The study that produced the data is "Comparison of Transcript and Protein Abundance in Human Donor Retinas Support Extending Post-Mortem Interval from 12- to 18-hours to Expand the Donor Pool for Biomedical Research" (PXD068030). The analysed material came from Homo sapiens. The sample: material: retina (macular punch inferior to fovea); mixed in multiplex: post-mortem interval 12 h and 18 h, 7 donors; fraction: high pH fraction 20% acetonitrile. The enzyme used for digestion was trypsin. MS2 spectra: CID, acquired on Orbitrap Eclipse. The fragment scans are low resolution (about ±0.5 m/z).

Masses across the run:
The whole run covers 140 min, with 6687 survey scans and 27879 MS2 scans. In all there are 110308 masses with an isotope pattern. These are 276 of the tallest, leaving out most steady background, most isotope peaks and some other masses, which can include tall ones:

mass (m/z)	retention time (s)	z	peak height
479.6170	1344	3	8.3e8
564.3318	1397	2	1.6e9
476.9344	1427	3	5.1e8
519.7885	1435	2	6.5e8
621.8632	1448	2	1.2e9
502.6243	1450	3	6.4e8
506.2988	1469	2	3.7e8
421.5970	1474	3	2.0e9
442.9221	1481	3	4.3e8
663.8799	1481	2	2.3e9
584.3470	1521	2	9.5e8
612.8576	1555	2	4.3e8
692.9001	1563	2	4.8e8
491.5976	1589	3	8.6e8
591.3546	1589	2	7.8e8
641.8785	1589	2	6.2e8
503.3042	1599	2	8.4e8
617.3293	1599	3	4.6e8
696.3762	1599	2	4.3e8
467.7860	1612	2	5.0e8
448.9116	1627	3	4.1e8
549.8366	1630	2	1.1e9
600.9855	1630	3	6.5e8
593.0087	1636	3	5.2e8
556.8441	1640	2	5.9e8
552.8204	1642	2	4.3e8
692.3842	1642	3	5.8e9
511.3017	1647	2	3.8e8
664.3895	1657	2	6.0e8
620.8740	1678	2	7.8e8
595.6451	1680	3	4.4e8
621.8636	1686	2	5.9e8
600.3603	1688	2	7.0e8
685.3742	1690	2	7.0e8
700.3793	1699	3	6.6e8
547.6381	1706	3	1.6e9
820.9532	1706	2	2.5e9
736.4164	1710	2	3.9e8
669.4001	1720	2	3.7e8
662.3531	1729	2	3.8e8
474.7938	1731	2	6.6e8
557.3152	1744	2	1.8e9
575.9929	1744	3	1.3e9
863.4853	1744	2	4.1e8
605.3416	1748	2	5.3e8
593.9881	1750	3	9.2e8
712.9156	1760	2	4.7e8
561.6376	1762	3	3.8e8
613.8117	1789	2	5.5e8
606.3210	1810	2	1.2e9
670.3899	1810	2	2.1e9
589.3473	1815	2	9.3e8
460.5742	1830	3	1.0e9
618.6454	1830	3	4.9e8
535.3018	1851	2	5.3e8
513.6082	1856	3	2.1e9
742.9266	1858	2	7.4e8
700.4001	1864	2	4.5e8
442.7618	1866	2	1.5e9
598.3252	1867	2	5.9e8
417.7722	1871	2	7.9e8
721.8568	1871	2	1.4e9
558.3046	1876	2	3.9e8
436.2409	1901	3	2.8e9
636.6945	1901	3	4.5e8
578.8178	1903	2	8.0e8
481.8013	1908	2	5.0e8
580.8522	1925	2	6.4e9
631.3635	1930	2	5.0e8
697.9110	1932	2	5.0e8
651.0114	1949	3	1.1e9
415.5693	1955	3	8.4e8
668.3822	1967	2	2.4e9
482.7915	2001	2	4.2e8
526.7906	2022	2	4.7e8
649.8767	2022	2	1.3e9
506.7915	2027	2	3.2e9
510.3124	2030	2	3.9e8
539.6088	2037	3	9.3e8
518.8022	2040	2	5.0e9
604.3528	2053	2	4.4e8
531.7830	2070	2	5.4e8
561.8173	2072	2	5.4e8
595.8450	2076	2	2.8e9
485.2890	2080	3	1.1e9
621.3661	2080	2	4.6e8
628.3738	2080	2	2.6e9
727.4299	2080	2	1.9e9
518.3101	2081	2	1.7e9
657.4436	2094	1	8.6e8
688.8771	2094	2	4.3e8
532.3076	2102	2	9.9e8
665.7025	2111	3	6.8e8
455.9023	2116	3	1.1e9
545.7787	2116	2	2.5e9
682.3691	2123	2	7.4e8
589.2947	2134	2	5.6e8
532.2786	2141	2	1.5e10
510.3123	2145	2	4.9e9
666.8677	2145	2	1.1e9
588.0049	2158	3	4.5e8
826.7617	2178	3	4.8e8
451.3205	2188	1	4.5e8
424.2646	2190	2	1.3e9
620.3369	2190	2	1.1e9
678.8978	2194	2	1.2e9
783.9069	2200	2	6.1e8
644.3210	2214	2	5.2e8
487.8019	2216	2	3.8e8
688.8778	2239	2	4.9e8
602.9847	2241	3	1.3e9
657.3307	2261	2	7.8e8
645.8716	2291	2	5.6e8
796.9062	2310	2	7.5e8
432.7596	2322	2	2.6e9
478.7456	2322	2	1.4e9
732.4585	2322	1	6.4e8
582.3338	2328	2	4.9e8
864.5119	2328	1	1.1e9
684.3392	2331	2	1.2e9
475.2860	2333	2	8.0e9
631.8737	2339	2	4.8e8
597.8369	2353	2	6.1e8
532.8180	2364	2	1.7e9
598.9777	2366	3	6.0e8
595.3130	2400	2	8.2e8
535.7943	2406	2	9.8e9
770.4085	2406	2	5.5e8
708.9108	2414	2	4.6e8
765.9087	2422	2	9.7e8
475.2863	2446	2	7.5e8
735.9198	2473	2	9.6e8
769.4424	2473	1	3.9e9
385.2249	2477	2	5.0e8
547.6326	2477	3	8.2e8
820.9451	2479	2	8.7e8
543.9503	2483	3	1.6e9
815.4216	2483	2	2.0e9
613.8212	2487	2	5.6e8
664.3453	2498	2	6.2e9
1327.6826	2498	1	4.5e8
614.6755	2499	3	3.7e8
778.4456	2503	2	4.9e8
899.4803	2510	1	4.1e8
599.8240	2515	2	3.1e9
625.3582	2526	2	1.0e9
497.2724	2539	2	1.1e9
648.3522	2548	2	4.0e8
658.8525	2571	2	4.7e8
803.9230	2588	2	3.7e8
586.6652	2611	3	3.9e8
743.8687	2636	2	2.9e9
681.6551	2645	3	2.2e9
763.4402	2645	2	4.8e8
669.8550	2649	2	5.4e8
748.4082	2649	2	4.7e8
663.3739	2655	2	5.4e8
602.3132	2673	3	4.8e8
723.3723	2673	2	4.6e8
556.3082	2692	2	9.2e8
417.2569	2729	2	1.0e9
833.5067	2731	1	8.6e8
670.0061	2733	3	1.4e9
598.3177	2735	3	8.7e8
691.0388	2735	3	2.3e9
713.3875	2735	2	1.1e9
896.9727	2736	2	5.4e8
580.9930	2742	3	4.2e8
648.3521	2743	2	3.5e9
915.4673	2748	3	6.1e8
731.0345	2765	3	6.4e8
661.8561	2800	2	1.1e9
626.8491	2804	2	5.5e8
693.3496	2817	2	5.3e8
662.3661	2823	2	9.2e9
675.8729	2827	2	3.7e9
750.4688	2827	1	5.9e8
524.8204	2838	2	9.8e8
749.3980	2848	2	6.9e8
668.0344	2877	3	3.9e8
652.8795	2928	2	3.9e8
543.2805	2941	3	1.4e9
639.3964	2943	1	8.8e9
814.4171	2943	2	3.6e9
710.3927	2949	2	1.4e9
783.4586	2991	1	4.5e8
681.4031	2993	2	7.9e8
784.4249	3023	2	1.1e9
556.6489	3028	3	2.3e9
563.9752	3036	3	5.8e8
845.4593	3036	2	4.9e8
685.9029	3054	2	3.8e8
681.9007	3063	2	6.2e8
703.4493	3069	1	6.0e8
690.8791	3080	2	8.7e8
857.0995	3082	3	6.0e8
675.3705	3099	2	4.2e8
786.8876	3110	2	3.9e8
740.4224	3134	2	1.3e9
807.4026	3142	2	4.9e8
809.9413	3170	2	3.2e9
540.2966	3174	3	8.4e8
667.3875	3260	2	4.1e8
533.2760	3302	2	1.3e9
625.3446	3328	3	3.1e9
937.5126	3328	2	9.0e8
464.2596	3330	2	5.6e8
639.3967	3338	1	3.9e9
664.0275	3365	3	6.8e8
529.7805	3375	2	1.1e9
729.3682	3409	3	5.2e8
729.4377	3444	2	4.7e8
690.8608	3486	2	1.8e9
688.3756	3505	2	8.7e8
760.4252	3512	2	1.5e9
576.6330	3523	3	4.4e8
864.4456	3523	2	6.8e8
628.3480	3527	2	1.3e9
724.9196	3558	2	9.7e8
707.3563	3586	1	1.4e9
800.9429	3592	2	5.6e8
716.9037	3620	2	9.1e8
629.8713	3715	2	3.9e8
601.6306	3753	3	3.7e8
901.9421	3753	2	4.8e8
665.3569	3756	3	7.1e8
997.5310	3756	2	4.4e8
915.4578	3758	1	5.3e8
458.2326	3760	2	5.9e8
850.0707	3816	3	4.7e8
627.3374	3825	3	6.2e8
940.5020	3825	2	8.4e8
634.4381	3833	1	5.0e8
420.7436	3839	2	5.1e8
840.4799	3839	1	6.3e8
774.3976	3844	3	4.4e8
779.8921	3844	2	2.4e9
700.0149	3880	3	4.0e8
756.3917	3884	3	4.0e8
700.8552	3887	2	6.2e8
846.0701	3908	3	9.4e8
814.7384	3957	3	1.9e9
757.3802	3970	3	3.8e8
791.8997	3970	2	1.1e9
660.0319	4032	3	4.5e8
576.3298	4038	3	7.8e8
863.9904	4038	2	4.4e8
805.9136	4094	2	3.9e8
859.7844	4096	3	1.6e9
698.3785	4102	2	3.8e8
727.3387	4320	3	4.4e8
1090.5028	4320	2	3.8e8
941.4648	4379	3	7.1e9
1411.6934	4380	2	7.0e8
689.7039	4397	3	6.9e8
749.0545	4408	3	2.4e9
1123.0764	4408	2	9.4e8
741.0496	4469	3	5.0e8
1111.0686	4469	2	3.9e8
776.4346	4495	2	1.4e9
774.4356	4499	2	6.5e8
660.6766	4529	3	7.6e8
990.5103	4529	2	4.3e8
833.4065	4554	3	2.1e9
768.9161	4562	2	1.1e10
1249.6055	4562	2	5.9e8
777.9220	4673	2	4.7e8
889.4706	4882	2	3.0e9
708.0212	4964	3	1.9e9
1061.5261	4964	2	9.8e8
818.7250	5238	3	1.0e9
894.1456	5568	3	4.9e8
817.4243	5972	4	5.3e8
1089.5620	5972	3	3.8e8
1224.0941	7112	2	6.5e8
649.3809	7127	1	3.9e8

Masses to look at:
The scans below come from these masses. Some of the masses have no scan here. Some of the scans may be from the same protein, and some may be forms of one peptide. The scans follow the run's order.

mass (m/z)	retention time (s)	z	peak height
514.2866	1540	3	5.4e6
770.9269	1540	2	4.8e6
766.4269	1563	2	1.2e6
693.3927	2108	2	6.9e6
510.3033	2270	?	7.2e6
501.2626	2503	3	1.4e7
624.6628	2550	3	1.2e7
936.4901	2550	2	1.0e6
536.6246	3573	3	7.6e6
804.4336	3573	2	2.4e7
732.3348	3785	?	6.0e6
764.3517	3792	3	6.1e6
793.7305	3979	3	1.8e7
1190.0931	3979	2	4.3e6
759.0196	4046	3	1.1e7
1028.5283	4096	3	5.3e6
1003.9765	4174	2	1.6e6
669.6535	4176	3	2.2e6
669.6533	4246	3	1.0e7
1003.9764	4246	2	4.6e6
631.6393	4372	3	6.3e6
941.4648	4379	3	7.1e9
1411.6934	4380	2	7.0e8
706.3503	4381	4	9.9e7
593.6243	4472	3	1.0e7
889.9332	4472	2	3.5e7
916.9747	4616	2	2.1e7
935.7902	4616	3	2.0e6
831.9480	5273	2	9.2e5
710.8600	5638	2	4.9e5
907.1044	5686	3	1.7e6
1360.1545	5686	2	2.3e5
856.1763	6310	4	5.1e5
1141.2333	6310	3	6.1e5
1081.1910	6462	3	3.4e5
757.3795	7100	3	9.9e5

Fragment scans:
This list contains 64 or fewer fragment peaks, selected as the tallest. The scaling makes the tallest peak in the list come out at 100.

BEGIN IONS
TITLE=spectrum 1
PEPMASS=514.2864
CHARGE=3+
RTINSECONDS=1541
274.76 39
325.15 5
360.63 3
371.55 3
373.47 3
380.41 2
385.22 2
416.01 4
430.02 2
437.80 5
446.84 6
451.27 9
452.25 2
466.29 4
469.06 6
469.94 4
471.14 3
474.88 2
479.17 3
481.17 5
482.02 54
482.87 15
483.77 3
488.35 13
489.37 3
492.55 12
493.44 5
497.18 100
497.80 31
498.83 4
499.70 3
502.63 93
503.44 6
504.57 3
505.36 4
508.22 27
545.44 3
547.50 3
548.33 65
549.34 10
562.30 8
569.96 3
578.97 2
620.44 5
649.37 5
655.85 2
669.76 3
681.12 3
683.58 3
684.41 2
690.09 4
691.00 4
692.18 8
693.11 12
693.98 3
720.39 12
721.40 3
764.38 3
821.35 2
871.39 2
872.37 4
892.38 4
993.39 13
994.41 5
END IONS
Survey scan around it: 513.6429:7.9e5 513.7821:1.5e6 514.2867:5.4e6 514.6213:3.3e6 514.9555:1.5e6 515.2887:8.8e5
Peak identities:
- y1, 451.27
- y2, 548.33
- y2++, 274.76
- b5, 764.38
- b7, 993.39
- b7++, 497.18
- b7-H2O++, 488.35
- precursor-H2O+++, 508.22
- y1 isotope, 452.25
- y2 isotope, 549.34
- b7 isotope, 994.41
Top candidate: [TMTpro]-SGAEDQTPK[TMTpro]
Posterior probability: 0.90
Close rivals: none

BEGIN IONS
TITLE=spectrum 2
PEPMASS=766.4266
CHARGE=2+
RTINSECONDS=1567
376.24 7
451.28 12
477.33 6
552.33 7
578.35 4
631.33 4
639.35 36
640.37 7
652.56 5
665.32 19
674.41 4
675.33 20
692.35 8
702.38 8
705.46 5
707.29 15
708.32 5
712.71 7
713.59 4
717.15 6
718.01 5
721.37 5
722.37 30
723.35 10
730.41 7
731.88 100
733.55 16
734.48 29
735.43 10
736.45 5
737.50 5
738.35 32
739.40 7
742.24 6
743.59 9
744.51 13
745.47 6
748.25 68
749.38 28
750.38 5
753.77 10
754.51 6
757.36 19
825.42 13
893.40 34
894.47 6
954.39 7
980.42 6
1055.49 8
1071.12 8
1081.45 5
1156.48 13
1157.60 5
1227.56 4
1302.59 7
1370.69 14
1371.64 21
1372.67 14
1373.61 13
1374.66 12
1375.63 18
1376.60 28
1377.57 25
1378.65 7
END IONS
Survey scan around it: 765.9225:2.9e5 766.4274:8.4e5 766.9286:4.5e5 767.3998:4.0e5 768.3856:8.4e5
Peak identities:
- y1, 451.28
- y2, 552.33
- y3, 639.35
- y4, 754.51
- y5, 825.42
- y6, 954.39
- y7, 1055.49
- y8, 1156.48
- b1, 376.24
- b2, 477.33
- b3, 578.35
- b4, 707.29
- b6, 893.40
- b7, 980.42
- b8, 1081.45
- precursor-H2O++, 757.36
- y3 isotope, 640.37
- b4 isotope, 708.32
- b6 isotope, 894.47
- y8 isotope, 1157.60
Top candidate: [TMTpro]-ATTEADSTK[TMTpro]
Posterior probability: 0.99
Close rivals: none

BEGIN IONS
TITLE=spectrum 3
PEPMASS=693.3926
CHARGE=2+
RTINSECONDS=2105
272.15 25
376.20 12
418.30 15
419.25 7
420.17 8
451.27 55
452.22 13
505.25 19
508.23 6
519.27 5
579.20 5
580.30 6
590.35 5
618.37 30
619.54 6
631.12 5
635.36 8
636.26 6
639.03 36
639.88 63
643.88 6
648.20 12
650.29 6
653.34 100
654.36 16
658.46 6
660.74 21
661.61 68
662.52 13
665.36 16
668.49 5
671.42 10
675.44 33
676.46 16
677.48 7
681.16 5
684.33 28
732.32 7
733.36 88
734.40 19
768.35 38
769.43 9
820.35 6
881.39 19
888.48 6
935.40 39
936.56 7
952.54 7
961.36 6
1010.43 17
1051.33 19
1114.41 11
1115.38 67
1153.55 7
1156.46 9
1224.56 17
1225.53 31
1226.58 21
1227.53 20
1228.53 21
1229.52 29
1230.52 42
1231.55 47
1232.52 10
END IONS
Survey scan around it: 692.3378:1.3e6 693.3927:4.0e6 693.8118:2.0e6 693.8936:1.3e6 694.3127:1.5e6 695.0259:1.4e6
Peak identities:
- y1, 451.27
- y3, 653.34
- y4, 768.35
- y5, 881.39
- y6, 1010.43
- b1, 376.20
- b2, 505.25
- b3, 618.37
- b4, 733.36
- b5, 820.35
- b6, 935.40
- y3-H2O, 635.36
- a3, 590.35
- precursor-H2O++, 684.33
- y1 isotope, 452.22
- b3 isotope, 619.54
- y3 isotope, 654.36
- b4 isotope, 734.40
- y4 isotope, 769.43
- b6 isotope, 936.56
Top candidate: [TMTpro]-AELN[Deamidated]SDK[TMTpro]
Posterior probability: 0.99
Close rivals: none

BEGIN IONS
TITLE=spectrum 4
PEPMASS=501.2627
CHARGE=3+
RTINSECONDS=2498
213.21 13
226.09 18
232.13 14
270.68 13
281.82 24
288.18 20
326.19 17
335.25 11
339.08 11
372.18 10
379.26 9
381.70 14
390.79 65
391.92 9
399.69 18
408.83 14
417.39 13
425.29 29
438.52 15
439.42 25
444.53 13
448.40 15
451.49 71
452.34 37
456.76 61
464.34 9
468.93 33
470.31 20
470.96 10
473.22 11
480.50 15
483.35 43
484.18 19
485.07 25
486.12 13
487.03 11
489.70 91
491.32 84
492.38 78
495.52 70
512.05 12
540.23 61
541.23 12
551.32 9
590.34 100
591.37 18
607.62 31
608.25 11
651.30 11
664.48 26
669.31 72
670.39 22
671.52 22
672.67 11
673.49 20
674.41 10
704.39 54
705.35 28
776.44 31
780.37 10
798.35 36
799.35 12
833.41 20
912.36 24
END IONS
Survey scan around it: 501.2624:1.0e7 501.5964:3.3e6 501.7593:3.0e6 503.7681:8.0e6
Peak identities:
- y2, 288.18
- y3, 425.29
- y3++, 213.21
- y4, 540.23
- y4++, 270.68
- y5, 669.31
- y5++, 335.25
- y6, 798.35
- y6++, 399.69
- y7, 912.36
- y7++, 456.76
- b1, 491.32
- b2, 590.34
- b3, 704.39
- b4, 833.41
- b4++, 417.39
- b7++, 607.62
- b8++, 664.48
- precursor-H2O+++, 495.52
- y4 isotope, 541.23
- b2 isotope, 591.37
- y5 isotope, 670.39
- b3 isotope, 705.35
- y6 isotope, 799.35
Top candidate: [TMTpro]-WVNEEDHLR
Posterior probability: 0.99
Close rivals: none

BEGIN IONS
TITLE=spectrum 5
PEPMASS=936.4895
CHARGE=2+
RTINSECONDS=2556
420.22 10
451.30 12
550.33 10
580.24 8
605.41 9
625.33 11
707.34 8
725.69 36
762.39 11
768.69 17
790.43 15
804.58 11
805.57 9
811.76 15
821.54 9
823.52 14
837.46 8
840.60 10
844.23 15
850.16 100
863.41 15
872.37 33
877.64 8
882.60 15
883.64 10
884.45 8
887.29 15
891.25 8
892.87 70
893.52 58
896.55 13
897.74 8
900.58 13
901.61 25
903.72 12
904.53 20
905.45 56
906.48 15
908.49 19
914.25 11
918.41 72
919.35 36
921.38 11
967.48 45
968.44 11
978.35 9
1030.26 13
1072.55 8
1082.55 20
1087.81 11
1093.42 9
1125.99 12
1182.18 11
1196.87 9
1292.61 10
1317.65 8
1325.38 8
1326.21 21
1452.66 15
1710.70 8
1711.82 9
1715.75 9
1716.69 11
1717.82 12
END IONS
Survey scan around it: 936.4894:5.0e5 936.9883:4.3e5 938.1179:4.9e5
Peak identities:
- y1, 451.30
- y3, 625.33
- y6, 896.55
- y7, 967.48
- y8, 1082.55
- y10, 1292.61
- y11, 1452.66
- b1, 420.22
- b2, 580.24
- b4, 790.43
- b5, 905.45
- b10-NH3, 1317.65
- a4, 762.39
- a5, 877.64
- y6 isotope, 897.74
- b5 isotope, 906.48
- y7 isotope, 968.44
Top candidate: [TMTpro]-DC[Carbamidomethyl]PLN[Deamidated]AEAASSK[TMTpro]
Posterior probability: 0.95
Close rivals: none

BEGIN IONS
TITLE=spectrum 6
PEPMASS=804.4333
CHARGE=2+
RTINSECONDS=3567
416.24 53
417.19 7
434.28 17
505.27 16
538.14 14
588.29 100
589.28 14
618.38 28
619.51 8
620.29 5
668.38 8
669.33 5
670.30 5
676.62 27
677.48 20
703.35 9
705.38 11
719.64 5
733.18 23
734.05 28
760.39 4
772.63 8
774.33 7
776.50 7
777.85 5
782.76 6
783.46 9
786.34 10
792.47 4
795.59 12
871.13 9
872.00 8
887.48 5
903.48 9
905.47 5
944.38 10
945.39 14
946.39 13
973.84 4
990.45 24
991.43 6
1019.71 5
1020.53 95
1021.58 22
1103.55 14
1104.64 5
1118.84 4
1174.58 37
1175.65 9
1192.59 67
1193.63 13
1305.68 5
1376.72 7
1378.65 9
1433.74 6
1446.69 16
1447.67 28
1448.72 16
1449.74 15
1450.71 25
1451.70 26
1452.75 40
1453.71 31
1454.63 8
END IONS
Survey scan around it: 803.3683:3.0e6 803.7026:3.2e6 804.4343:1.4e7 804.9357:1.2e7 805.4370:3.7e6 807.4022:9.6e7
Peak identities:
- y4, 416.24
- y6, 588.29
- y7, 703.35
- y9, 903.48
- y10, 990.45
- y11, 1103.55
- y12, 1174.58
- b1, 434.28
- b2, 505.27
- b3, 618.38
- b4, 705.38
- b5, 792.47
- b6, 905.47
- b7, 1020.53
- b9, 1192.59
- b10, 1305.68
- b11, 1376.72
- b12, 1433.74
- b5-H2O, 774.33
- b6-H2O, 887.48
- precursor-H2O++, 795.59
- y4 isotope, 417.19
- y6 isotope, 589.28
- b3 isotope, 619.51
- y10 isotope, 991.43
- b7 isotope, 1021.58
- y11 isotope, 1104.64
- y12 isotope, 1175.65
- b9 isotope, 1193.63
Top candidate: [TMTpro]-EALSSLDGDLAGR
Posterior probability: 0.99
Close rivals: none

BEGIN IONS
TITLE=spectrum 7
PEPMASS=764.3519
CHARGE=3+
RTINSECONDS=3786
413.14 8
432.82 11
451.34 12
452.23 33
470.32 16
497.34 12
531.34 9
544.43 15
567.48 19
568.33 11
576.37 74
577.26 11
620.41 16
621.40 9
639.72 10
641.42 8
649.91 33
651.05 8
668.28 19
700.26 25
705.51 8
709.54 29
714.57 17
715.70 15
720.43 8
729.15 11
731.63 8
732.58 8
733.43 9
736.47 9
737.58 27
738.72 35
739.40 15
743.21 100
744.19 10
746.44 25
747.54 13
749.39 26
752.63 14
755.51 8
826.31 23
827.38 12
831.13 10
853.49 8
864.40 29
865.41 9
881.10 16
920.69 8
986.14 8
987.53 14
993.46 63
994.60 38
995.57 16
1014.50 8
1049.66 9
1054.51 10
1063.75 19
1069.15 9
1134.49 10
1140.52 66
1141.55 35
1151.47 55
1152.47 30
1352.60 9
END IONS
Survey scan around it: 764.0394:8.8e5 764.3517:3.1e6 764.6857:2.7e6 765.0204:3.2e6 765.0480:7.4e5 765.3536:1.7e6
Peak identities:
- y5, 668.28
- y6, 739.40
- y7, 826.31
- y8++, 470.32
- y10, 1151.47
- y10++, 576.37
- y11++, 649.91
- y12++, 714.57
- y16++, 920.69
- b1, 452.23
- b3, 620.41
- b4, 749.39
- b5, 864.40
- b6, 993.46
- b7, 1140.52
- b9, 1352.60
- b10++, 733.43
- b13++, 881.10
- b16++, 1063.75
- y10-NH3, 1134.49
- b2-H2O, 531.34
- b4-H2O, 731.63
- b15-H2O++, 986.14
- y9 or b16-H2O++, 1054.51
- b3 isotope, 621.40
- y7 isotope, 827.38
- b5 isotope, 865.41
- b6 isotope, 994.60
- b7 isotope, 1141.55
- y10 isotope, 1152.47
Top candidate: [TMTpro]-FPAEDEFPDLSAHNNHM[Oxidation]
Posterior probability: 0.98
Close rivals: none

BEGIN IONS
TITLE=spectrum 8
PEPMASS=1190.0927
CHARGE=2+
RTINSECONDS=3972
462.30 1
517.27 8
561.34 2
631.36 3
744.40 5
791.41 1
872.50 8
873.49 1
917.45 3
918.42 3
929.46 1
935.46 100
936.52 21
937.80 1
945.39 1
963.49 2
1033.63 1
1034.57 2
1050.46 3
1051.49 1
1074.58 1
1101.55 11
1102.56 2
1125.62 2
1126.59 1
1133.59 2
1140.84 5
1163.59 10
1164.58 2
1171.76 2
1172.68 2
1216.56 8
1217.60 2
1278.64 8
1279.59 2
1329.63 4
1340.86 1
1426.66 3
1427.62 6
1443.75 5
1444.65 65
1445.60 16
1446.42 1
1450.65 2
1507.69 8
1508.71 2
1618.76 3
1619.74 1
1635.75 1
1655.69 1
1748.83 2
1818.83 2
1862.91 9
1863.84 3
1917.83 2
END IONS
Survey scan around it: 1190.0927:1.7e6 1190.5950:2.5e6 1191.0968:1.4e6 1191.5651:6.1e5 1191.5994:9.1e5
Peak identities:
- y4, 462.30
- y5, 561.34
- y8, 935.46
- y9, 1050.46
- y10, 1163.59
- y11, 1278.64
- y14, 1507.69
- y17, 1862.91
- b2, 517.27
- b3, 631.36
- b4, 744.40
- b5, 872.50
- b6, 929.46
- b8, 1101.55
- b9, 1216.56
- b10, 1329.63
- b11, 1444.65
- b14, 1818.83
- y8-H2O, 917.45
- y15-NH3, 1618.76
- b11-H2O, 1426.66
- b11-NH3, 1427.62
- b5 isotope, 873.49
- y8 isotope, 936.52
- y9 isotope, 1051.49
- b8 isotope, 1102.56
- y10 isotope, 1164.58
- b9 isotope, 1217.60
- y11 isotope, 1279.59
- b11 isotope, 1445.60
- y14 isotope, 1508.71
- y15-NH3 isotope, 1619.74
- y17 isotope, 1863.84
Top candidate: [TMTpro]-PDNLQGGDDLDPNYVLSSR
Posterior probability: 0.99
Close rivals: none

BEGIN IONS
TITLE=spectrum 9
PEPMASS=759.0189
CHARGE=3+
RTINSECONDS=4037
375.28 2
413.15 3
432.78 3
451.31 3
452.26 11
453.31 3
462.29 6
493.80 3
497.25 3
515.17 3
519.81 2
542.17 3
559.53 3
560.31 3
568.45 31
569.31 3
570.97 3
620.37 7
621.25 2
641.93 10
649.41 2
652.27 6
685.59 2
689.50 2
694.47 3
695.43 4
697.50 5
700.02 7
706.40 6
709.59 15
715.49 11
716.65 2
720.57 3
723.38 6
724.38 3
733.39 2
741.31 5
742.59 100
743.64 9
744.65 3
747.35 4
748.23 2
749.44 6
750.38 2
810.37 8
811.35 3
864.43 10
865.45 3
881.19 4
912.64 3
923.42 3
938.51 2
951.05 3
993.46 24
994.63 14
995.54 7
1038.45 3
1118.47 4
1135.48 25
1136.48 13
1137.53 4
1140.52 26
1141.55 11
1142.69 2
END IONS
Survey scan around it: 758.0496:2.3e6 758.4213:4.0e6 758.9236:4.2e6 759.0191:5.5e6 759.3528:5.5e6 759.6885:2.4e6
Relative to scan 7, this peptide measures about 16.00 Da lighter. Recurring here: that scan's b1, b3, b4, b5, b6, b7 and b10++. Shifted by that mass, divided by the ion's charge: that scan's y5 to 652.27, y6 to 723.38, y7 to 810.37, y8++ to 462.29, y10 to 1135.48.
Peak identities:
- y4, 515.17
- y5, 652.27
- y6, 723.38
- y7, 810.37
- y8, 923.42
- y8++, 462.29
- y9, 1038.45
- y9++, 519.81
- y10, 1135.48
- y10++, 568.45
- y11++, 641.93
- b1, 452.26
- b3, 620.37
- b4, 749.44
- b5, 864.43
- b6, 993.46
- b7, 1140.52
- b10++, 733.39
- b16+++, 709.59
- b1 isotope, 453.31
- b3 isotope, 621.25
- b4 isotope, 750.38
- y7 isotope, 811.35
- b5 isotope, 865.45
- b6 isotope, 994.63
- y10 isotope, 1136.48
- b7 isotope, 1141.55
Top candidate: [TMTpro]-FPAEDEFPDLSAHNNHM
Posterior probability: 0.99
Close rivals: none

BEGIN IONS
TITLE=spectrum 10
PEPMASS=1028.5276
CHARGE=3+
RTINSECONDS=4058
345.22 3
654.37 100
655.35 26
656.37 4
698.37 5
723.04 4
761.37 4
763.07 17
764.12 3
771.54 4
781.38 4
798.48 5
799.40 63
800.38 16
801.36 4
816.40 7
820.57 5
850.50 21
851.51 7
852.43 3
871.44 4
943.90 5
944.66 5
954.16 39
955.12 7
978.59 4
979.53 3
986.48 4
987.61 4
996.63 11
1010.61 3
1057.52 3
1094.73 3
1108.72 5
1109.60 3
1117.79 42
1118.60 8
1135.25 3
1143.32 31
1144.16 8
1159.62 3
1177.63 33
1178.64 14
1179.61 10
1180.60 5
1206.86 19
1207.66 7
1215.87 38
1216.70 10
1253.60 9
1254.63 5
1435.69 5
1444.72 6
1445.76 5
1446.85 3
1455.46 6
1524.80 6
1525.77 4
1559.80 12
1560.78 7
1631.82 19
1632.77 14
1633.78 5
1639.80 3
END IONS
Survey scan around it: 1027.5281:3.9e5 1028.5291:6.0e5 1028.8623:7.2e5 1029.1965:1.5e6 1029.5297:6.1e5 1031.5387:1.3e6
Peak identities:
- y3, 345.22
- y6, 654.37
- y8, 850.50
- y9, 978.59
- y11, 1179.61
- y14, 1524.80
- y14++, 763.07
- y15, 1639.80
- y18++, 954.16
- y21++, 1094.73
- y22++, 1143.32
- b3, 698.37
- b4, 799.40
- b8, 1177.63
- b11, 1444.72
- b12, 1559.80
- b16++, 996.63
- b18++, 1117.79
- b20++, 1215.87
- b25++, 1455.46
- b4-H2O, 781.38
- b8-H2O, 1159.62
- b18-H2O++, 1108.72
- b20-H2O++, 1206.86
- y6 isotope, 655.35
- b4 isotope, 800.38
- y8 isotope, 851.51
- y9 isotope, 979.53
- b8 isotope, 1178.64
- y11 isotope, 1180.60
- b11 isotope, 1445.76
- y14 isotope, 1525.77
- b12 isotope, 1560.78
Top candidate: [TMTpro]-TYETPPPSPGLDPTFSNQPVPPDAVR
Posterior probability: 0.90
Close rivals: none

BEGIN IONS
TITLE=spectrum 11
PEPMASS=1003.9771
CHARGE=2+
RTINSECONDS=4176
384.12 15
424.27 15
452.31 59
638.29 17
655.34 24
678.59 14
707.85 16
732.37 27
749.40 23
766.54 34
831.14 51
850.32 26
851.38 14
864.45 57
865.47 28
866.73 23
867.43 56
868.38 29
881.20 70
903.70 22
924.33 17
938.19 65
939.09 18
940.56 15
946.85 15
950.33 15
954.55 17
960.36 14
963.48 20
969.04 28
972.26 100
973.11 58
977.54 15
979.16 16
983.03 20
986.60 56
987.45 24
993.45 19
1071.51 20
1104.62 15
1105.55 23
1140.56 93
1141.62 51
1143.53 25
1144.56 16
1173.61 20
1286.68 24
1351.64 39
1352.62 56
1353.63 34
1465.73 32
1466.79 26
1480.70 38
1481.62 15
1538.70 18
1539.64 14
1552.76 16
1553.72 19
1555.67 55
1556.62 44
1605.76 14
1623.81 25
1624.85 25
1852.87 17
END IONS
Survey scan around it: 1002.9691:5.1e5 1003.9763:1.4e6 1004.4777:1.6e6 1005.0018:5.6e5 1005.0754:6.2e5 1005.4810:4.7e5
Compared with scan 9, the neutral mass is about 268.10 Da lighter. Shared peaks include scan 9's b1, b4, b5, b6 and b7. Shifted by that mass: scan 9's y5 to 384.12 (y3 here), y8 to 655.34 (y6 here), y10 to 867.43 (y8 here).
Peak identities:
- y3, 384.12
- y6, 655.34
- y8, 867.43
- y10, 1143.53
- y14, 1555.67
- b1, 452.31
- b4, 749.40
- b5, 864.45
- b6, 993.45
- b7, 1140.56
- b9, 1352.62
- b10, 1465.73
- b11, 1552.76
- b12, 1623.81
- b13++, 881.20
- b14++, 938.19
- y6-NH3, 638.29
- y8-NH3, 850.32
- y14-NH3, 1538.70
- b4-NH3, 732.37
- b12-H2O, 1605.76
- a1, 424.27
- y8-NH3 isotope, 851.38
- b5 isotope, 865.47
- y8 isotope, 868.38
- b7 isotope, 1141.62
- y10 isotope, 1144.56
- b9 isotope, 1353.63
- b10 isotope, 1466.79
- y14-NH3 isotope, 1539.64
- b11 isotope, 1553.72
- y14 isotope, 1556.62
- b12 isotope, 1624.85
Top candidate: [TMTpro]-FPAEDEFPDLSAHNN
Posterior probability: 0.99
Close rivals: none

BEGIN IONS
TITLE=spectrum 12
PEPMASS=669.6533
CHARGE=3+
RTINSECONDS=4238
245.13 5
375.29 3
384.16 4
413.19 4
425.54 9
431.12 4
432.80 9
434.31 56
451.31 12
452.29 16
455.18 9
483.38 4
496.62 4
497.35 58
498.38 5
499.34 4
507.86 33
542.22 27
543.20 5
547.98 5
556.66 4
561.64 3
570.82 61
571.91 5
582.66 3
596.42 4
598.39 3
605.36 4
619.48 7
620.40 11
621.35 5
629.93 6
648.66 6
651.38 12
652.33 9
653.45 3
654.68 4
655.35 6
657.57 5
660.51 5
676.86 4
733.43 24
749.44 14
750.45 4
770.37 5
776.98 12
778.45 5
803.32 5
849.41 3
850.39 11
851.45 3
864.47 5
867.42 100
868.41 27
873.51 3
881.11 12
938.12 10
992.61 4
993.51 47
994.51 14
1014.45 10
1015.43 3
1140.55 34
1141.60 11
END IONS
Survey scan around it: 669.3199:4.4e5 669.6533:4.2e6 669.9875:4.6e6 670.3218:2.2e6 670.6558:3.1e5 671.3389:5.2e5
The same neutral mass as scan 11, at another charge. Shared peaks include scan 11's b5, b6, b7, b13++, b14++, y3, y6 and y8.
Peak identities:
- y3, 384.16
- y4, 455.18
- y5, 542.22
- y6, 655.35
- y7, 770.37
- y8, 867.42
- y8++, 434.31
- y9, 1014.45
- y9++, 507.86
- y11++, 629.93
- y14++, 778.45
- b1, 452.29
- b3, 620.40
- b4, 749.44
- b5, 864.47
- b5++, 432.80
- b6, 993.51
- b6++, 497.35
- b7, 1140.55
- b7++, 570.82
- b8++, 619.48
- b9++, 676.86
- b10++, 733.43
- b11++, 776.98
- b13++, 881.11
- b14++, 938.12
- y8-H2O, 849.41
- y8-NH3, 850.39
- y5 isotope, 543.20
- b3 isotope, 621.35
- b4 isotope, 750.45
- y8-NH3 isotope, 851.45
- y8 isotope, 868.41
- b6 isotope, 994.51
- y9 isotope, 1015.43
- b7 isotope, 1141.60
Top candidate: [TMTpro]-FPAEDEFPDLSAHNN
Posterior probability: 0.99
Close rivals: none

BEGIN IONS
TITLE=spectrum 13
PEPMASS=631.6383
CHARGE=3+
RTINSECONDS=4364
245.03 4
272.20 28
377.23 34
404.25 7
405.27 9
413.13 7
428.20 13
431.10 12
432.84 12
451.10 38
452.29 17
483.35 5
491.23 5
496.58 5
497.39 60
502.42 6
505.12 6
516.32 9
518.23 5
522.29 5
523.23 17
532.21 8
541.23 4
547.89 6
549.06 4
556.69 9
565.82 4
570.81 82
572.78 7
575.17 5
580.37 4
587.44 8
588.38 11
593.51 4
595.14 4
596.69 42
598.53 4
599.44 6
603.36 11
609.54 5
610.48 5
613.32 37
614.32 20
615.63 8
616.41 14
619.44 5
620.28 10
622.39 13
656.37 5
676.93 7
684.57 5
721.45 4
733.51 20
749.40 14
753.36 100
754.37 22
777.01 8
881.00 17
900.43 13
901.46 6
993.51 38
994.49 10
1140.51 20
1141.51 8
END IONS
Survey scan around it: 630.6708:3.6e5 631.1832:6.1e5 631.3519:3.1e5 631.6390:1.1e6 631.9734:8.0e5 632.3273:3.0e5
Against scan 12, this peptide measures about 114.04 Da lighter. Shared peaks include that scan's b6++, b7, b7++, b8++, b9++, b10++, b11++ and b13++. Shifted by that mass, divided by the ion's charge: scan 12's y5 to 428.20 (y4 here), y6 to 541.23 (y5 here), y7 to 656.37 (y6 here), y8 to 753.36 (y7 here), y8++ to 377.23 (y7++ here).
Peak identities:
- y4, 428.20
- y5, 541.23
- y6, 656.37
- y7, 753.36
- y7++, 377.23
- y8, 900.43
- y8++, 451.10
- y10++, 572.78
- b3, 620.28
- b4, 749.40
- b5++, 432.84
- b6, 993.51
- b6++, 497.39
- b7, 1140.51
- b7++, 570.81
- b8++, 619.44
- b9++, 676.93
- b10++, 733.51
- b11++, 777.01
- b13++, 881.00
- y5-H2O, 523.23
- b8-H2O++, 610.48
- y7 isotope, 754.37
- y8 isotope, 901.46
- b6 isotope, 994.49
- b7 isotope, 1141.51
Top candidate: [TMTpro]-FPAEDEFPDLSAHN
Posterior probability: 0.99
Close rivals: none

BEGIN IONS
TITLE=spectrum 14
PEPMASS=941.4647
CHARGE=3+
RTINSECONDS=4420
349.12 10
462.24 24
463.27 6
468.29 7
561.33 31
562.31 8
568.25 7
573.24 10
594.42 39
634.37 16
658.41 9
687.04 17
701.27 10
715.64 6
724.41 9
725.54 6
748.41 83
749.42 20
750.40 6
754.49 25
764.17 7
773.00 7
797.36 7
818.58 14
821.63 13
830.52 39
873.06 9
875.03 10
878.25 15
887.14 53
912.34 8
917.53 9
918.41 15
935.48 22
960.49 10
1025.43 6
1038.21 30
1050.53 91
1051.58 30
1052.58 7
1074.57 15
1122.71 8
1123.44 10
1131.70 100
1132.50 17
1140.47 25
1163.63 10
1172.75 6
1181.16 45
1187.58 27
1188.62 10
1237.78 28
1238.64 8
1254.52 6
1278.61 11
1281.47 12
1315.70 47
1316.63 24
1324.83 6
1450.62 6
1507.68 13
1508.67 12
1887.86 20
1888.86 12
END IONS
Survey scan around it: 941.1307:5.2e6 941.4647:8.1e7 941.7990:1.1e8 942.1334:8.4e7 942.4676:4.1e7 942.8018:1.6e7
Compared with scan 8, this peptide measures about 443.20 Da heavier. The peaks in common include that scan's y4, y5, y8, y9, y10, y11 and y14. Moved by the same mass: that scan's b2 to 960.49 (b6 here), b3 to 1074.57 (b7 here), b4 to 1187.58 (b8 here), b5 to 1315.70 (b9 here), b11 to 1887.86 (b15 here).
Peak identities:
- y3, 349.12
- y4, 462.24
- y5, 561.33
- y6, 724.41
- y8, 935.48
- y8++, 468.29
- y9, 1050.53
- y10, 1163.63
- y11, 1278.61
- y13, 1450.62
- y14, 1507.68
- y14++, 754.49
- y15++, 818.58
- y16++, 875.03
- y19++, 1038.21
- b3, 634.37
- b4, 748.41
- b6, 960.49
- b7, 1074.57
- b8, 1187.58
- b8++, 594.42
- b9, 1315.70
- b9++, 658.41
- b10++, 687.04
- b11++, 715.64
- b12++, 773.00
- b13++, 830.52
- b14++, 887.14
- b15, 1887.86
- b18++, 1131.70
- b19++, 1181.16
- b20++, 1237.78
- b21++, 1281.47
- b22++, 1324.83
- y8-H2O, 917.53
- y8-NH3, 918.41
- b13-H2O++, 821.63
- b18-H2O++, 1122.71
- y4 isotope, 463.27
- y5 isotope, 562.31
- b4 isotope, 749.42
- y9 isotope, 1051.58
- b8 isotope, 1188.62
- b9 isotope, 1316.63
- y14 isotope, 1508.67
- b15 isotope, 1888.86
Top candidate: [TMTpro]-TDLNPDNLQGGDDLDPNYVLSSR
Posterior probability: 0.99
Close rivals: none

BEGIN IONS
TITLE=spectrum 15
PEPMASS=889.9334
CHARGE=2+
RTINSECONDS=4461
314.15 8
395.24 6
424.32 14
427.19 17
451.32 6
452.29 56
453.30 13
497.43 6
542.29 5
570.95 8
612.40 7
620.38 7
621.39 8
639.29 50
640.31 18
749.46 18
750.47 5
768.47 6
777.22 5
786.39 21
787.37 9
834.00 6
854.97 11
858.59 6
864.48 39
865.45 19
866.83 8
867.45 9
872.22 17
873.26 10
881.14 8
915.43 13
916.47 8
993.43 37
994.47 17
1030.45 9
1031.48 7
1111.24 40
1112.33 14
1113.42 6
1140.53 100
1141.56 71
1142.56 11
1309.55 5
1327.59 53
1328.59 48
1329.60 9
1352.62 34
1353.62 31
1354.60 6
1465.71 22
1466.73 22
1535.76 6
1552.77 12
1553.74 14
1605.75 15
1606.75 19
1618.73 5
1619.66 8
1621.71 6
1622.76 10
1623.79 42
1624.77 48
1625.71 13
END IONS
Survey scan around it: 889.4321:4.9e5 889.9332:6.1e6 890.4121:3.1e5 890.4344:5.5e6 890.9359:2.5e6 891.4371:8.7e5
Against scan 13, this peptide measures about 114.04 Da lighter. Shared peaks include scan 13's b3, b4, b6 and b7. Shifted by that mass: scan 13's y4 to 314.15 (y3 here), y5 to 427.19 (y4 here), y6 to 542.29 (y5 here), y7 to 639.29 (y6 here), y8 to 786.39 (y7 here).
Peak identities:
- y3, 314.15
- y4, 427.19
- y5, 542.29
- y6, 639.29
- y7, 786.39
- y8, 915.43
- y9, 1030.45
- y12, 1327.59
- b1, 452.29
- b3, 620.38
- b4, 749.46
- b5, 864.48
- b6, 993.43
- b7, 1140.53
- b9, 1352.62
- b10, 1465.71
- b11, 1552.77
- b12, 1623.79
- y6-H2O, 621.39
- y7-H2O, 768.47
- y12-H2O, 1309.55
- b11-NH3, 1535.76
- b12-H2O, 1605.75
- a1, 424.32
- precursor-H2O++, 881.14
- b1 isotope, 453.30
- y6 isotope, 640.31
- b4 isotope, 750.47
- y7 isotope, 787.37
- b5 isotope, 865.45
- y8 isotope, 916.47
- b6 isotope, 994.47
- y9 isotope, 1031.48
- b7 isotope, 1141.56
- y12 isotope, 1328.59
- b9 isotope, 1353.62
- b10 isotope, 1466.73
- b11 isotope, 1553.74
- b12 isotope, 1624.77
Top candidate: [TMTpro]-FPAEDEFPDLSAH
Posterior probability: 0.99
Close rivals: none

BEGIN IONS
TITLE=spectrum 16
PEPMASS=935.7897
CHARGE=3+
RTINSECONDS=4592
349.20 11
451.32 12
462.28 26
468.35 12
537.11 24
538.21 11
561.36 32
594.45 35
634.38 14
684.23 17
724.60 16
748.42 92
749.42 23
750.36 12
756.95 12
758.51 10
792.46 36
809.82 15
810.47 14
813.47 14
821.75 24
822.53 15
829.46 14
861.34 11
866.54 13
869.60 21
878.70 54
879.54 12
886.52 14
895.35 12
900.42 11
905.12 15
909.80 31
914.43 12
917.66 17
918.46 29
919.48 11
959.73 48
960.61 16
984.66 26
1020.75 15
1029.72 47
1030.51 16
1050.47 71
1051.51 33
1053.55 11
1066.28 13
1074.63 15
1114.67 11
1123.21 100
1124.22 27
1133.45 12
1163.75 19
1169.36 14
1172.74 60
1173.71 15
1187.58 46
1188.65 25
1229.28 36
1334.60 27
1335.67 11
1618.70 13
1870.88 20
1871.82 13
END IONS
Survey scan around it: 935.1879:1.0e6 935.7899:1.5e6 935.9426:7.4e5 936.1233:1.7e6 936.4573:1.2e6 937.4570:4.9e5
Compared with scan 14, the neutral mass is about 17.02 Da lighter. Recurring here: that scan's b7, b8, b8++, y3, y4, y5, y8++ and y9. Shifted by that mass, divided by the ion's charge: scan 14's b13++ to 821.75, b14++ to 878.70, b15 to 1870.88, b18++ to 1123.21, b19++ to 1172.74.
Peak identities:
- y3, 349.20
- y4, 462.28
- y5, 561.36
- y8++, 468.35
- y9, 1050.47
- y15, 1618.70
- y15++, 809.82
- y16++, 866.54
- y19++, 1029.72
- b3, 634.38
- b4, 748.42
- b7, 1074.63
- b8, 1187.58
- b8++, 594.45
- b13++, 821.75
- b14++, 878.70
- b15, 1870.88
- b16++, 984.66
- b18++, 1123.21
- b19++, 1172.74
- b20++, 1229.28
- y8-NH3, 918.46
- y17-H2O++, 914.43
- b14-H2O++, 869.60
- y10 or b19-H2O++, 1163.75
- b4 isotope, 749.42
- y8-NH3 isotope, 919.48
- y9 isotope, 1051.51
- b8 isotope, 1188.65
- b15 isotope, 1871.82
Top candidate: [TMTpro]-TDLNPDNLQ[Ammonia-loss]GGDDLDPNYVLSSR
Posterior probability: 0.70
Close rivals: none

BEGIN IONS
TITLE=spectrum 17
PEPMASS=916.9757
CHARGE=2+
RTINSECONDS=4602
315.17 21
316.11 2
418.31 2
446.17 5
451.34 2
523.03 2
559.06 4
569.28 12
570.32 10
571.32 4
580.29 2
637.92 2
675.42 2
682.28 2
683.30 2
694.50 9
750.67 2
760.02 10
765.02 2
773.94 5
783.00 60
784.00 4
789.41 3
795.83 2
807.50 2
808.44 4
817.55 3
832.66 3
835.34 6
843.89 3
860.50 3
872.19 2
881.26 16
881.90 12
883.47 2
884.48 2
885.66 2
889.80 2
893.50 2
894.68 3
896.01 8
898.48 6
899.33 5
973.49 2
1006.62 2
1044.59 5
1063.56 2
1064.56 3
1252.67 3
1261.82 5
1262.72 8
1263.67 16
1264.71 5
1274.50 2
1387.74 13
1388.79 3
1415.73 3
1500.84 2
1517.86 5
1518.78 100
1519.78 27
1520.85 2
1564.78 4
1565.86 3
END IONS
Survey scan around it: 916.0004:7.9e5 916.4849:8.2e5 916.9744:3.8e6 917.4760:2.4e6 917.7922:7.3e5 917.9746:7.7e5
Peak identities:
- y3, 315.17
- y4, 446.17
- y7, 789.41
- y13, 1415.73
- b1, 418.31
- b3, 675.42
- b5, 860.50
- b7, 1044.59
- b10, 1387.74
- b11, 1518.78
- b11-H2O, 1500.84
- b10 isotope, 1388.79
- b11 isotope, 1519.78
Top candidate: [TMTpro]-LEQGQAIDDLMPAQ
Posterior probability: 0.99
Close rivals: none

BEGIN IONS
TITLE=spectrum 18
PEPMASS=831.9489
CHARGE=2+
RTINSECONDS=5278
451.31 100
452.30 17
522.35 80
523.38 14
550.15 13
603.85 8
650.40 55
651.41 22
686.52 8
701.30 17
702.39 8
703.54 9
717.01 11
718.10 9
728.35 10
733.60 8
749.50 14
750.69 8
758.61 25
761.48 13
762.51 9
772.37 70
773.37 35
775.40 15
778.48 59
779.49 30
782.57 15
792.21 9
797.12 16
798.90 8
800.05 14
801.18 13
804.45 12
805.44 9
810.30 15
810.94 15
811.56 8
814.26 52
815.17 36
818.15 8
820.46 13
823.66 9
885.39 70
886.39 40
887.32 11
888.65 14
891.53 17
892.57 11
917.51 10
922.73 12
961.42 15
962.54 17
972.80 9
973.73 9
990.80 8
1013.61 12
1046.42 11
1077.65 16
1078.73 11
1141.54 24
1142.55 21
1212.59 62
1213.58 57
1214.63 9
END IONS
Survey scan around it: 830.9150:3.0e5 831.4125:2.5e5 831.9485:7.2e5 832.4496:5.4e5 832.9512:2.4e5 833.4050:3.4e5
Peak identities: nothing assigned
Top candidate: none found

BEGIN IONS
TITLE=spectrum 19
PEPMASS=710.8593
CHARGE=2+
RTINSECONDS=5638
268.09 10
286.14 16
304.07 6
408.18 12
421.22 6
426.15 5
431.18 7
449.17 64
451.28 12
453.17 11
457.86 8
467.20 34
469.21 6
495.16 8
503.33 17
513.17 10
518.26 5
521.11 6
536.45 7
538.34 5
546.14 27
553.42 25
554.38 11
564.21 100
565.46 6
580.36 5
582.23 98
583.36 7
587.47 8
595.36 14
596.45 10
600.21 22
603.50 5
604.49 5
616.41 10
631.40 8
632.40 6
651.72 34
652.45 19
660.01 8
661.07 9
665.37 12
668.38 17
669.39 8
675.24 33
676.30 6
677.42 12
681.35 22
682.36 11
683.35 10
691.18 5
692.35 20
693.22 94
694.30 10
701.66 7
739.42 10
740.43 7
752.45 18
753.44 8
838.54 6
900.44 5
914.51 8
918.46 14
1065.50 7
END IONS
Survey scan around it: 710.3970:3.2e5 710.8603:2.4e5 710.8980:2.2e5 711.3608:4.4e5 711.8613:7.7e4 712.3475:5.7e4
Peak identities:
- y1, 451.28
- y2, 564.21
- y3, 665.37
- y4, 752.45
- b3, 469.21
- b4, 582.23
- b4 isotope, 583.36
- y4 isotope, 753.44
Top candidate: [Acetyl]-MS[Phospho]QLSSTLK[TMTpro]
Posterior probability: 0.40
Close rivals: none

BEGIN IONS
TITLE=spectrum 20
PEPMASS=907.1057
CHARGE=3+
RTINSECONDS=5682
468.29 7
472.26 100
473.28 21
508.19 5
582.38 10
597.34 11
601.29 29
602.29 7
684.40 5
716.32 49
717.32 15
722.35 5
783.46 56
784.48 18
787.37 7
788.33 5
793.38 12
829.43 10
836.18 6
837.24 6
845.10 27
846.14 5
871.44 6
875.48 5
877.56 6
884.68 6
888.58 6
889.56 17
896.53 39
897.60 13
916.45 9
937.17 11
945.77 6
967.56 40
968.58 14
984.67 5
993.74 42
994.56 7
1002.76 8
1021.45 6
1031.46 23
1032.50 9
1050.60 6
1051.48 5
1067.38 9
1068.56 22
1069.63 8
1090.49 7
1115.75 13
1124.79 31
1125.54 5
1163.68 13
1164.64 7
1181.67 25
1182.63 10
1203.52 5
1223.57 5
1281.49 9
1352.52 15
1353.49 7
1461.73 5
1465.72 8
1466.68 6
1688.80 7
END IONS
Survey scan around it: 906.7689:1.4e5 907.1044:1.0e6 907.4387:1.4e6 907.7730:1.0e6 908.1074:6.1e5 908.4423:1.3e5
Peak identities:
- y4, 472.26
- y5, 601.29
- y6, 716.32
- y7, 829.43
- y8, 916.45
- y9, 1031.46
- b1, 468.29
- b2, 597.34
- b3, 684.40
- b4, 783.46
- b5, 896.53
- b6, 967.56
- b7, 1068.56
- b8, 1181.67
- b10, 1461.73
- b12, 1688.80
- b12++, 845.10
- b15++, 1002.76
- b17++, 1124.79
- b7-H2O, 1050.60
- b8-H2O, 1163.68
- b10-H2O++, 722.35
- b14-H2O++, 937.17
- b15-H2O++, 993.74
- b17-H2O++, 1115.75
- y4 isotope, 473.28
- y5 isotope, 602.29
- y6 isotope, 717.32
- b4 isotope, 784.48
- b5 isotope, 897.60
- b6 isotope, 968.58
- y9 isotope, 1032.50
- b7 isotope, 1069.63
- b8-H2O isotope, 1164.64
- b8 isotope, 1182.63
Top candidate: [TMTpro]-YESVIATLC[Trioxidation]ENLDSLDEPEAR
Posterior probability: 0.85
Close rivals: none

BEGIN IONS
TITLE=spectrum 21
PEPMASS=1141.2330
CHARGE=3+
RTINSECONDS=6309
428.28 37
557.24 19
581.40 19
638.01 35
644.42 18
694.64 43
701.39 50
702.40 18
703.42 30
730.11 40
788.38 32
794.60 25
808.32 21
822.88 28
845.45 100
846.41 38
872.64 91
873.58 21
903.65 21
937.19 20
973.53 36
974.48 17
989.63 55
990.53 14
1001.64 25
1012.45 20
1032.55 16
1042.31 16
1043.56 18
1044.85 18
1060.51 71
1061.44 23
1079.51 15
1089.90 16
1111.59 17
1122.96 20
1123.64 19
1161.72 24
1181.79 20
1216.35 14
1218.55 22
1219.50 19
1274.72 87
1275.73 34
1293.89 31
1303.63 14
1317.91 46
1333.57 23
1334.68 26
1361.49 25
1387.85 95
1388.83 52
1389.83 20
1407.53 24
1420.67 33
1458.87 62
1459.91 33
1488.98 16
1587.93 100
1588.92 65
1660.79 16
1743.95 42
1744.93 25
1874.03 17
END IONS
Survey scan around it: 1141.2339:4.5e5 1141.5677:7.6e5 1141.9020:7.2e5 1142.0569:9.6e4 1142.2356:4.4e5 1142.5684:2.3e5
Peak identities:
- y4, 428.28
- y5, 557.24
- y6, 644.42
- y7, 701.39
- y8, 788.38
- y9, 845.45
- y10, 973.53
- y11, 1060.51
- y13, 1218.55
- y14, 1333.57
- y15, 1420.67
- b4, 703.42
- b6, 903.65
- b7, 1032.55
- b8, 1161.72
- b8++, 581.40
- b9, 1274.72
- b9++, 638.01
- b10, 1387.85
- b11, 1458.87
- b11++, 730.11
- b12, 1587.93
- b12++, 794.60
- b14, 1743.95
- b14++, 872.64
- b15++, 937.19
- b16++, 1001.64
- b20++, 1181.79
- b23++, 1317.91
- b24++, 1361.49
- y11-NH3, 1043.56
- b21-H2O++, 1216.35
- b27-H2O++, 1488.98
- y7 isotope, 702.40
- y9 isotope, 846.41
- y10 isotope, 974.48
- y11 isotope, 1061.44
- y13 isotope, 1219.50
- b9 isotope, 1275.73
- b10 isotope, 1388.83
- b11 isotope, 1459.91
- b12 isotope, 1588.92
- b14 isotope, 1744.93
Top candidate: [TMTpro]-ADVLSLEEILAEGVEESDASSQGSGSEGPVR
Posterior probability: 0.99
Close rivals: none

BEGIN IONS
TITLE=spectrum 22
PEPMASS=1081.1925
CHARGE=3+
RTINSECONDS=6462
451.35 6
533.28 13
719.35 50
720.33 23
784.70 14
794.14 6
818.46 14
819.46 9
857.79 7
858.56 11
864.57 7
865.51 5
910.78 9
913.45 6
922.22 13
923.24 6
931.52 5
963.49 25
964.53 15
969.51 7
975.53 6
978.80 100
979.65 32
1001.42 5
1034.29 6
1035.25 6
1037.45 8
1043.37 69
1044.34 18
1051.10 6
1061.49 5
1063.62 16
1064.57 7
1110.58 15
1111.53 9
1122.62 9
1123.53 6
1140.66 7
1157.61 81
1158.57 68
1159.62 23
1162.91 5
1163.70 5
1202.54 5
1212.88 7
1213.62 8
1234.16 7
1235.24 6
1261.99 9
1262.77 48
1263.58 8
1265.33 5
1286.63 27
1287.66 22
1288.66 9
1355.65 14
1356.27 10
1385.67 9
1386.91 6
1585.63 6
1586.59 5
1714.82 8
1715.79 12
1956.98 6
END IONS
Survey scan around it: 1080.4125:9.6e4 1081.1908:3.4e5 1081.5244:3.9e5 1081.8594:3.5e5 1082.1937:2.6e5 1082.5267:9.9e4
Peak identities:
- y4, 533.28
- y5, 719.35
- y6, 818.46
- y7, 931.52
- y9, 1157.61
- y10, 1286.63
- b5, 864.57
- b6, 963.49
- b7, 1110.58
- b9, 1385.67
- b11, 1585.63
- b12, 1714.82
- b12++, 857.79
- b13++, 922.22
- b14++, 978.80
- b15++, 1043.37
- b18++, 1212.88
- b19++, 1261.99
- b14-H2O++, 969.51
- y5 isotope, 720.33
- y6 isotope, 819.46
- b6 isotope, 964.53
- b7 isotope, 1111.53
- y9 isotope, 1158.57
- y10 isotope, 1287.66
- b11 isotope, 1586.59
Top candidate: [TMTpro]-DLDSEVFC[Carbamidomethyl]DSLEQLEPELVWTEQR
Posterior probability: 0.99
Close rivals: none

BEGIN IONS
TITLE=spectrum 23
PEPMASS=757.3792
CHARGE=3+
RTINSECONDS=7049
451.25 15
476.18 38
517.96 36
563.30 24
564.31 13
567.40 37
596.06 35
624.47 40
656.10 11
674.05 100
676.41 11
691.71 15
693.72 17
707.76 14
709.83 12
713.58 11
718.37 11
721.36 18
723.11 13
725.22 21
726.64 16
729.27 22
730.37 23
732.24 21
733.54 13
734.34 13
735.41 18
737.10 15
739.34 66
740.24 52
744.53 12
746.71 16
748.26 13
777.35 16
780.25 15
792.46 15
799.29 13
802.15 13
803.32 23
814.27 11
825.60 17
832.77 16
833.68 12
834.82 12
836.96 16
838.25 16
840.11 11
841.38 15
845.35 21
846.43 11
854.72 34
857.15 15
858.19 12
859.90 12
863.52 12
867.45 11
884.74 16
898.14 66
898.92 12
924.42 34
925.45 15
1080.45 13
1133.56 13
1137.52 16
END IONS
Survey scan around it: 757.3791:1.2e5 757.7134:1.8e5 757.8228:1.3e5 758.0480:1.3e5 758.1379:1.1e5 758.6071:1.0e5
Peak identities:
- y4, 476.18
- y5, 563.30
- y7, 777.35
- y8, 924.42
- y10, 1080.45
- y11, 1137.52
- b5, 676.41
- b9++, 517.96
- b10, 1133.56
- b10++, 567.40
- b11++, 596.06
- b12++, 624.47
- b13++, 674.05
- b16++, 854.72
- b17++, 898.14
- y8 isotope, 925.45
Top candidate: [TMTpro]-GTGGVDTAAVGGVFDVSN[Deamidated]ADR
Posterior probability: 0.80
Close rivals: none

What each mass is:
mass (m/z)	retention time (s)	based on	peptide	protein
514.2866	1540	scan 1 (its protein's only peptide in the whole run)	[TMTpro]-SGAEDQTPK[TMTpro]	TGOLN2 (rests on one peptide)
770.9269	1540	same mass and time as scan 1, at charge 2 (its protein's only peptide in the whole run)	[TMTpro]-SGAEDQTPK[TMTpro]	TGOLN2 (rests on one peptide)
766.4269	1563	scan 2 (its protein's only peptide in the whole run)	[TMTpro]-ATTEADSTK[TMTpro]	ZBTB18 (rests on one peptide)
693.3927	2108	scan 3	[TMTpro]-AELN[Deamidated]SDK[TMTpro]	AP1B1
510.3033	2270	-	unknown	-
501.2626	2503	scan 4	[TMTpro]-WVNEEDHLR	CKB (or a close relative)
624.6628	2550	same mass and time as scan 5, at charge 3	[TMTpro]-DC[Carbamidomethyl]PLN[Deamidated]AEAASSK[TMTpro]	AP1B1
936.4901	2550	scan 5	[TMTpro]-DC[Carbamidomethyl]PLN[Deamidated]AEAASSK[TMTpro]	AP1B1
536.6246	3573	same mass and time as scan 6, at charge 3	[TMTpro]-EALSSLDGDLAGR	CKB
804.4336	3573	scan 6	[TMTpro]-EALSSLDGDLAGR	CKB
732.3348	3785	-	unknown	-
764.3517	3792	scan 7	[TMTpro]-FPAEDEFPDLSAHNNHM[Oxidation]	CKB
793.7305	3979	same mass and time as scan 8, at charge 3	[TMTpro]-PDNLQGGDDLDPNYVLSSR	CKB
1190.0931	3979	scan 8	[TMTpro]-PDNLQGGDDLDPNYVLSSR	CKB
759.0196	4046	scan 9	[TMTpro]-FPAEDEFPDLSAHNNHM	CKB
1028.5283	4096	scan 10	[TMTpro]-TYETPPPSPGLDPTFSNQPVPPDAVR	MPP2
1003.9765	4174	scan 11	[TMTpro]-FPAEDEFPDLSAHNN	CKB
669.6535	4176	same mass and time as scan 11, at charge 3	[TMTpro]-FPAEDEFPDLSAHNN	CKB
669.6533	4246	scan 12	[TMTpro]-FPAEDEFPDLSAHNN	CKB
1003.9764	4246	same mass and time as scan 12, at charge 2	[TMTpro]-FPAEDEFPDLSAHNN	CKB
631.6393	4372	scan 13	[TMTpro]-FPAEDEFPDLSAHN	CKB
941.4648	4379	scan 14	[TMTpro]-TDLNPDNLQGGDDLDPNYVLSSR	CKB
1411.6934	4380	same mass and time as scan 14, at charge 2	[TMTpro]-TDLNPDNLQGGDDLDPNYVLSSR	CKB
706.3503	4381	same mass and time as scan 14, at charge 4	[TMTpro]-TDLNPDNLQGGDDLDPNYVLSSR	CKB
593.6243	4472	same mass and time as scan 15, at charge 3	[TMTpro]-FPAEDEFPDLSAH	CKB
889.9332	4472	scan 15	[TMTpro]-FPAEDEFPDLSAH	CKB
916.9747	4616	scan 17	[TMTpro]-LEQGQAIDDLMPAQ	CKB
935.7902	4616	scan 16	[TMTpro]-TDLNPDNLQ[Ammonia-loss]GGDDLDPNYVLSSR (uncertain)	CKB, if the peptide is right
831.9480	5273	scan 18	unknown	-
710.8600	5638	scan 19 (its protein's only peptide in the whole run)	[Acetyl]-MS[Phospho]QLSSTLK[TMTpro] (only a guess)	USP2, if the peptide is right (rests on one peptide)
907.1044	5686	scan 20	[TMTpro]-YESVIATLC[Trioxidation]ENLDSLDEPEAR	AP1B1
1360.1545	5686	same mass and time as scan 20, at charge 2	[TMTpro]-YESVIATLC[Trioxidation]ENLDSLDEPEAR	AP1B1
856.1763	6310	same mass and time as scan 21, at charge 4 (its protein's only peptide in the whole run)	[TMTpro]-ADVLSLEEILAEGVEESDASSQGSGSEGPVR	ABTB2 (rests on one peptide)
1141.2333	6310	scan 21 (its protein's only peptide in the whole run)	[TMTpro]-ADVLSLEEILAEGVEESDASSQGSGSEGPVR	ABTB2 (rests on one peptide)
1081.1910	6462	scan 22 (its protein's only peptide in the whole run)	[TMTpro]-DLDSEVFC[Carbamidomethyl]DSLEQLEPELVWTEQR	ACBD4 (rests on one peptide)
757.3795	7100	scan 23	[TMTpro]-GTGGVDTAAVGGVFDVSN[Deamidated]ADR (uncertain)	CKB, if the peptide is right

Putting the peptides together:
- Scans 3, 5 and 20: 3 peptides of AP-1 complex subunit beta-1 (AP1B1, Q10567). These scans cover residues 20-26, 425-445 and 865-876 of its 949 residues.
- Scans 4, 6, 7, 8, 9, 11, 12, 13, 14, 15 and 17: 9 peptides of Creatine kinase B-type (CKB, P12277). These scans cover residues 14-30, 108-130, 160-172, 228-236 and 367-380 of its 381 residues. 1 of the peptides could also come from a close relative. Scans 16 and 23 may belong here too.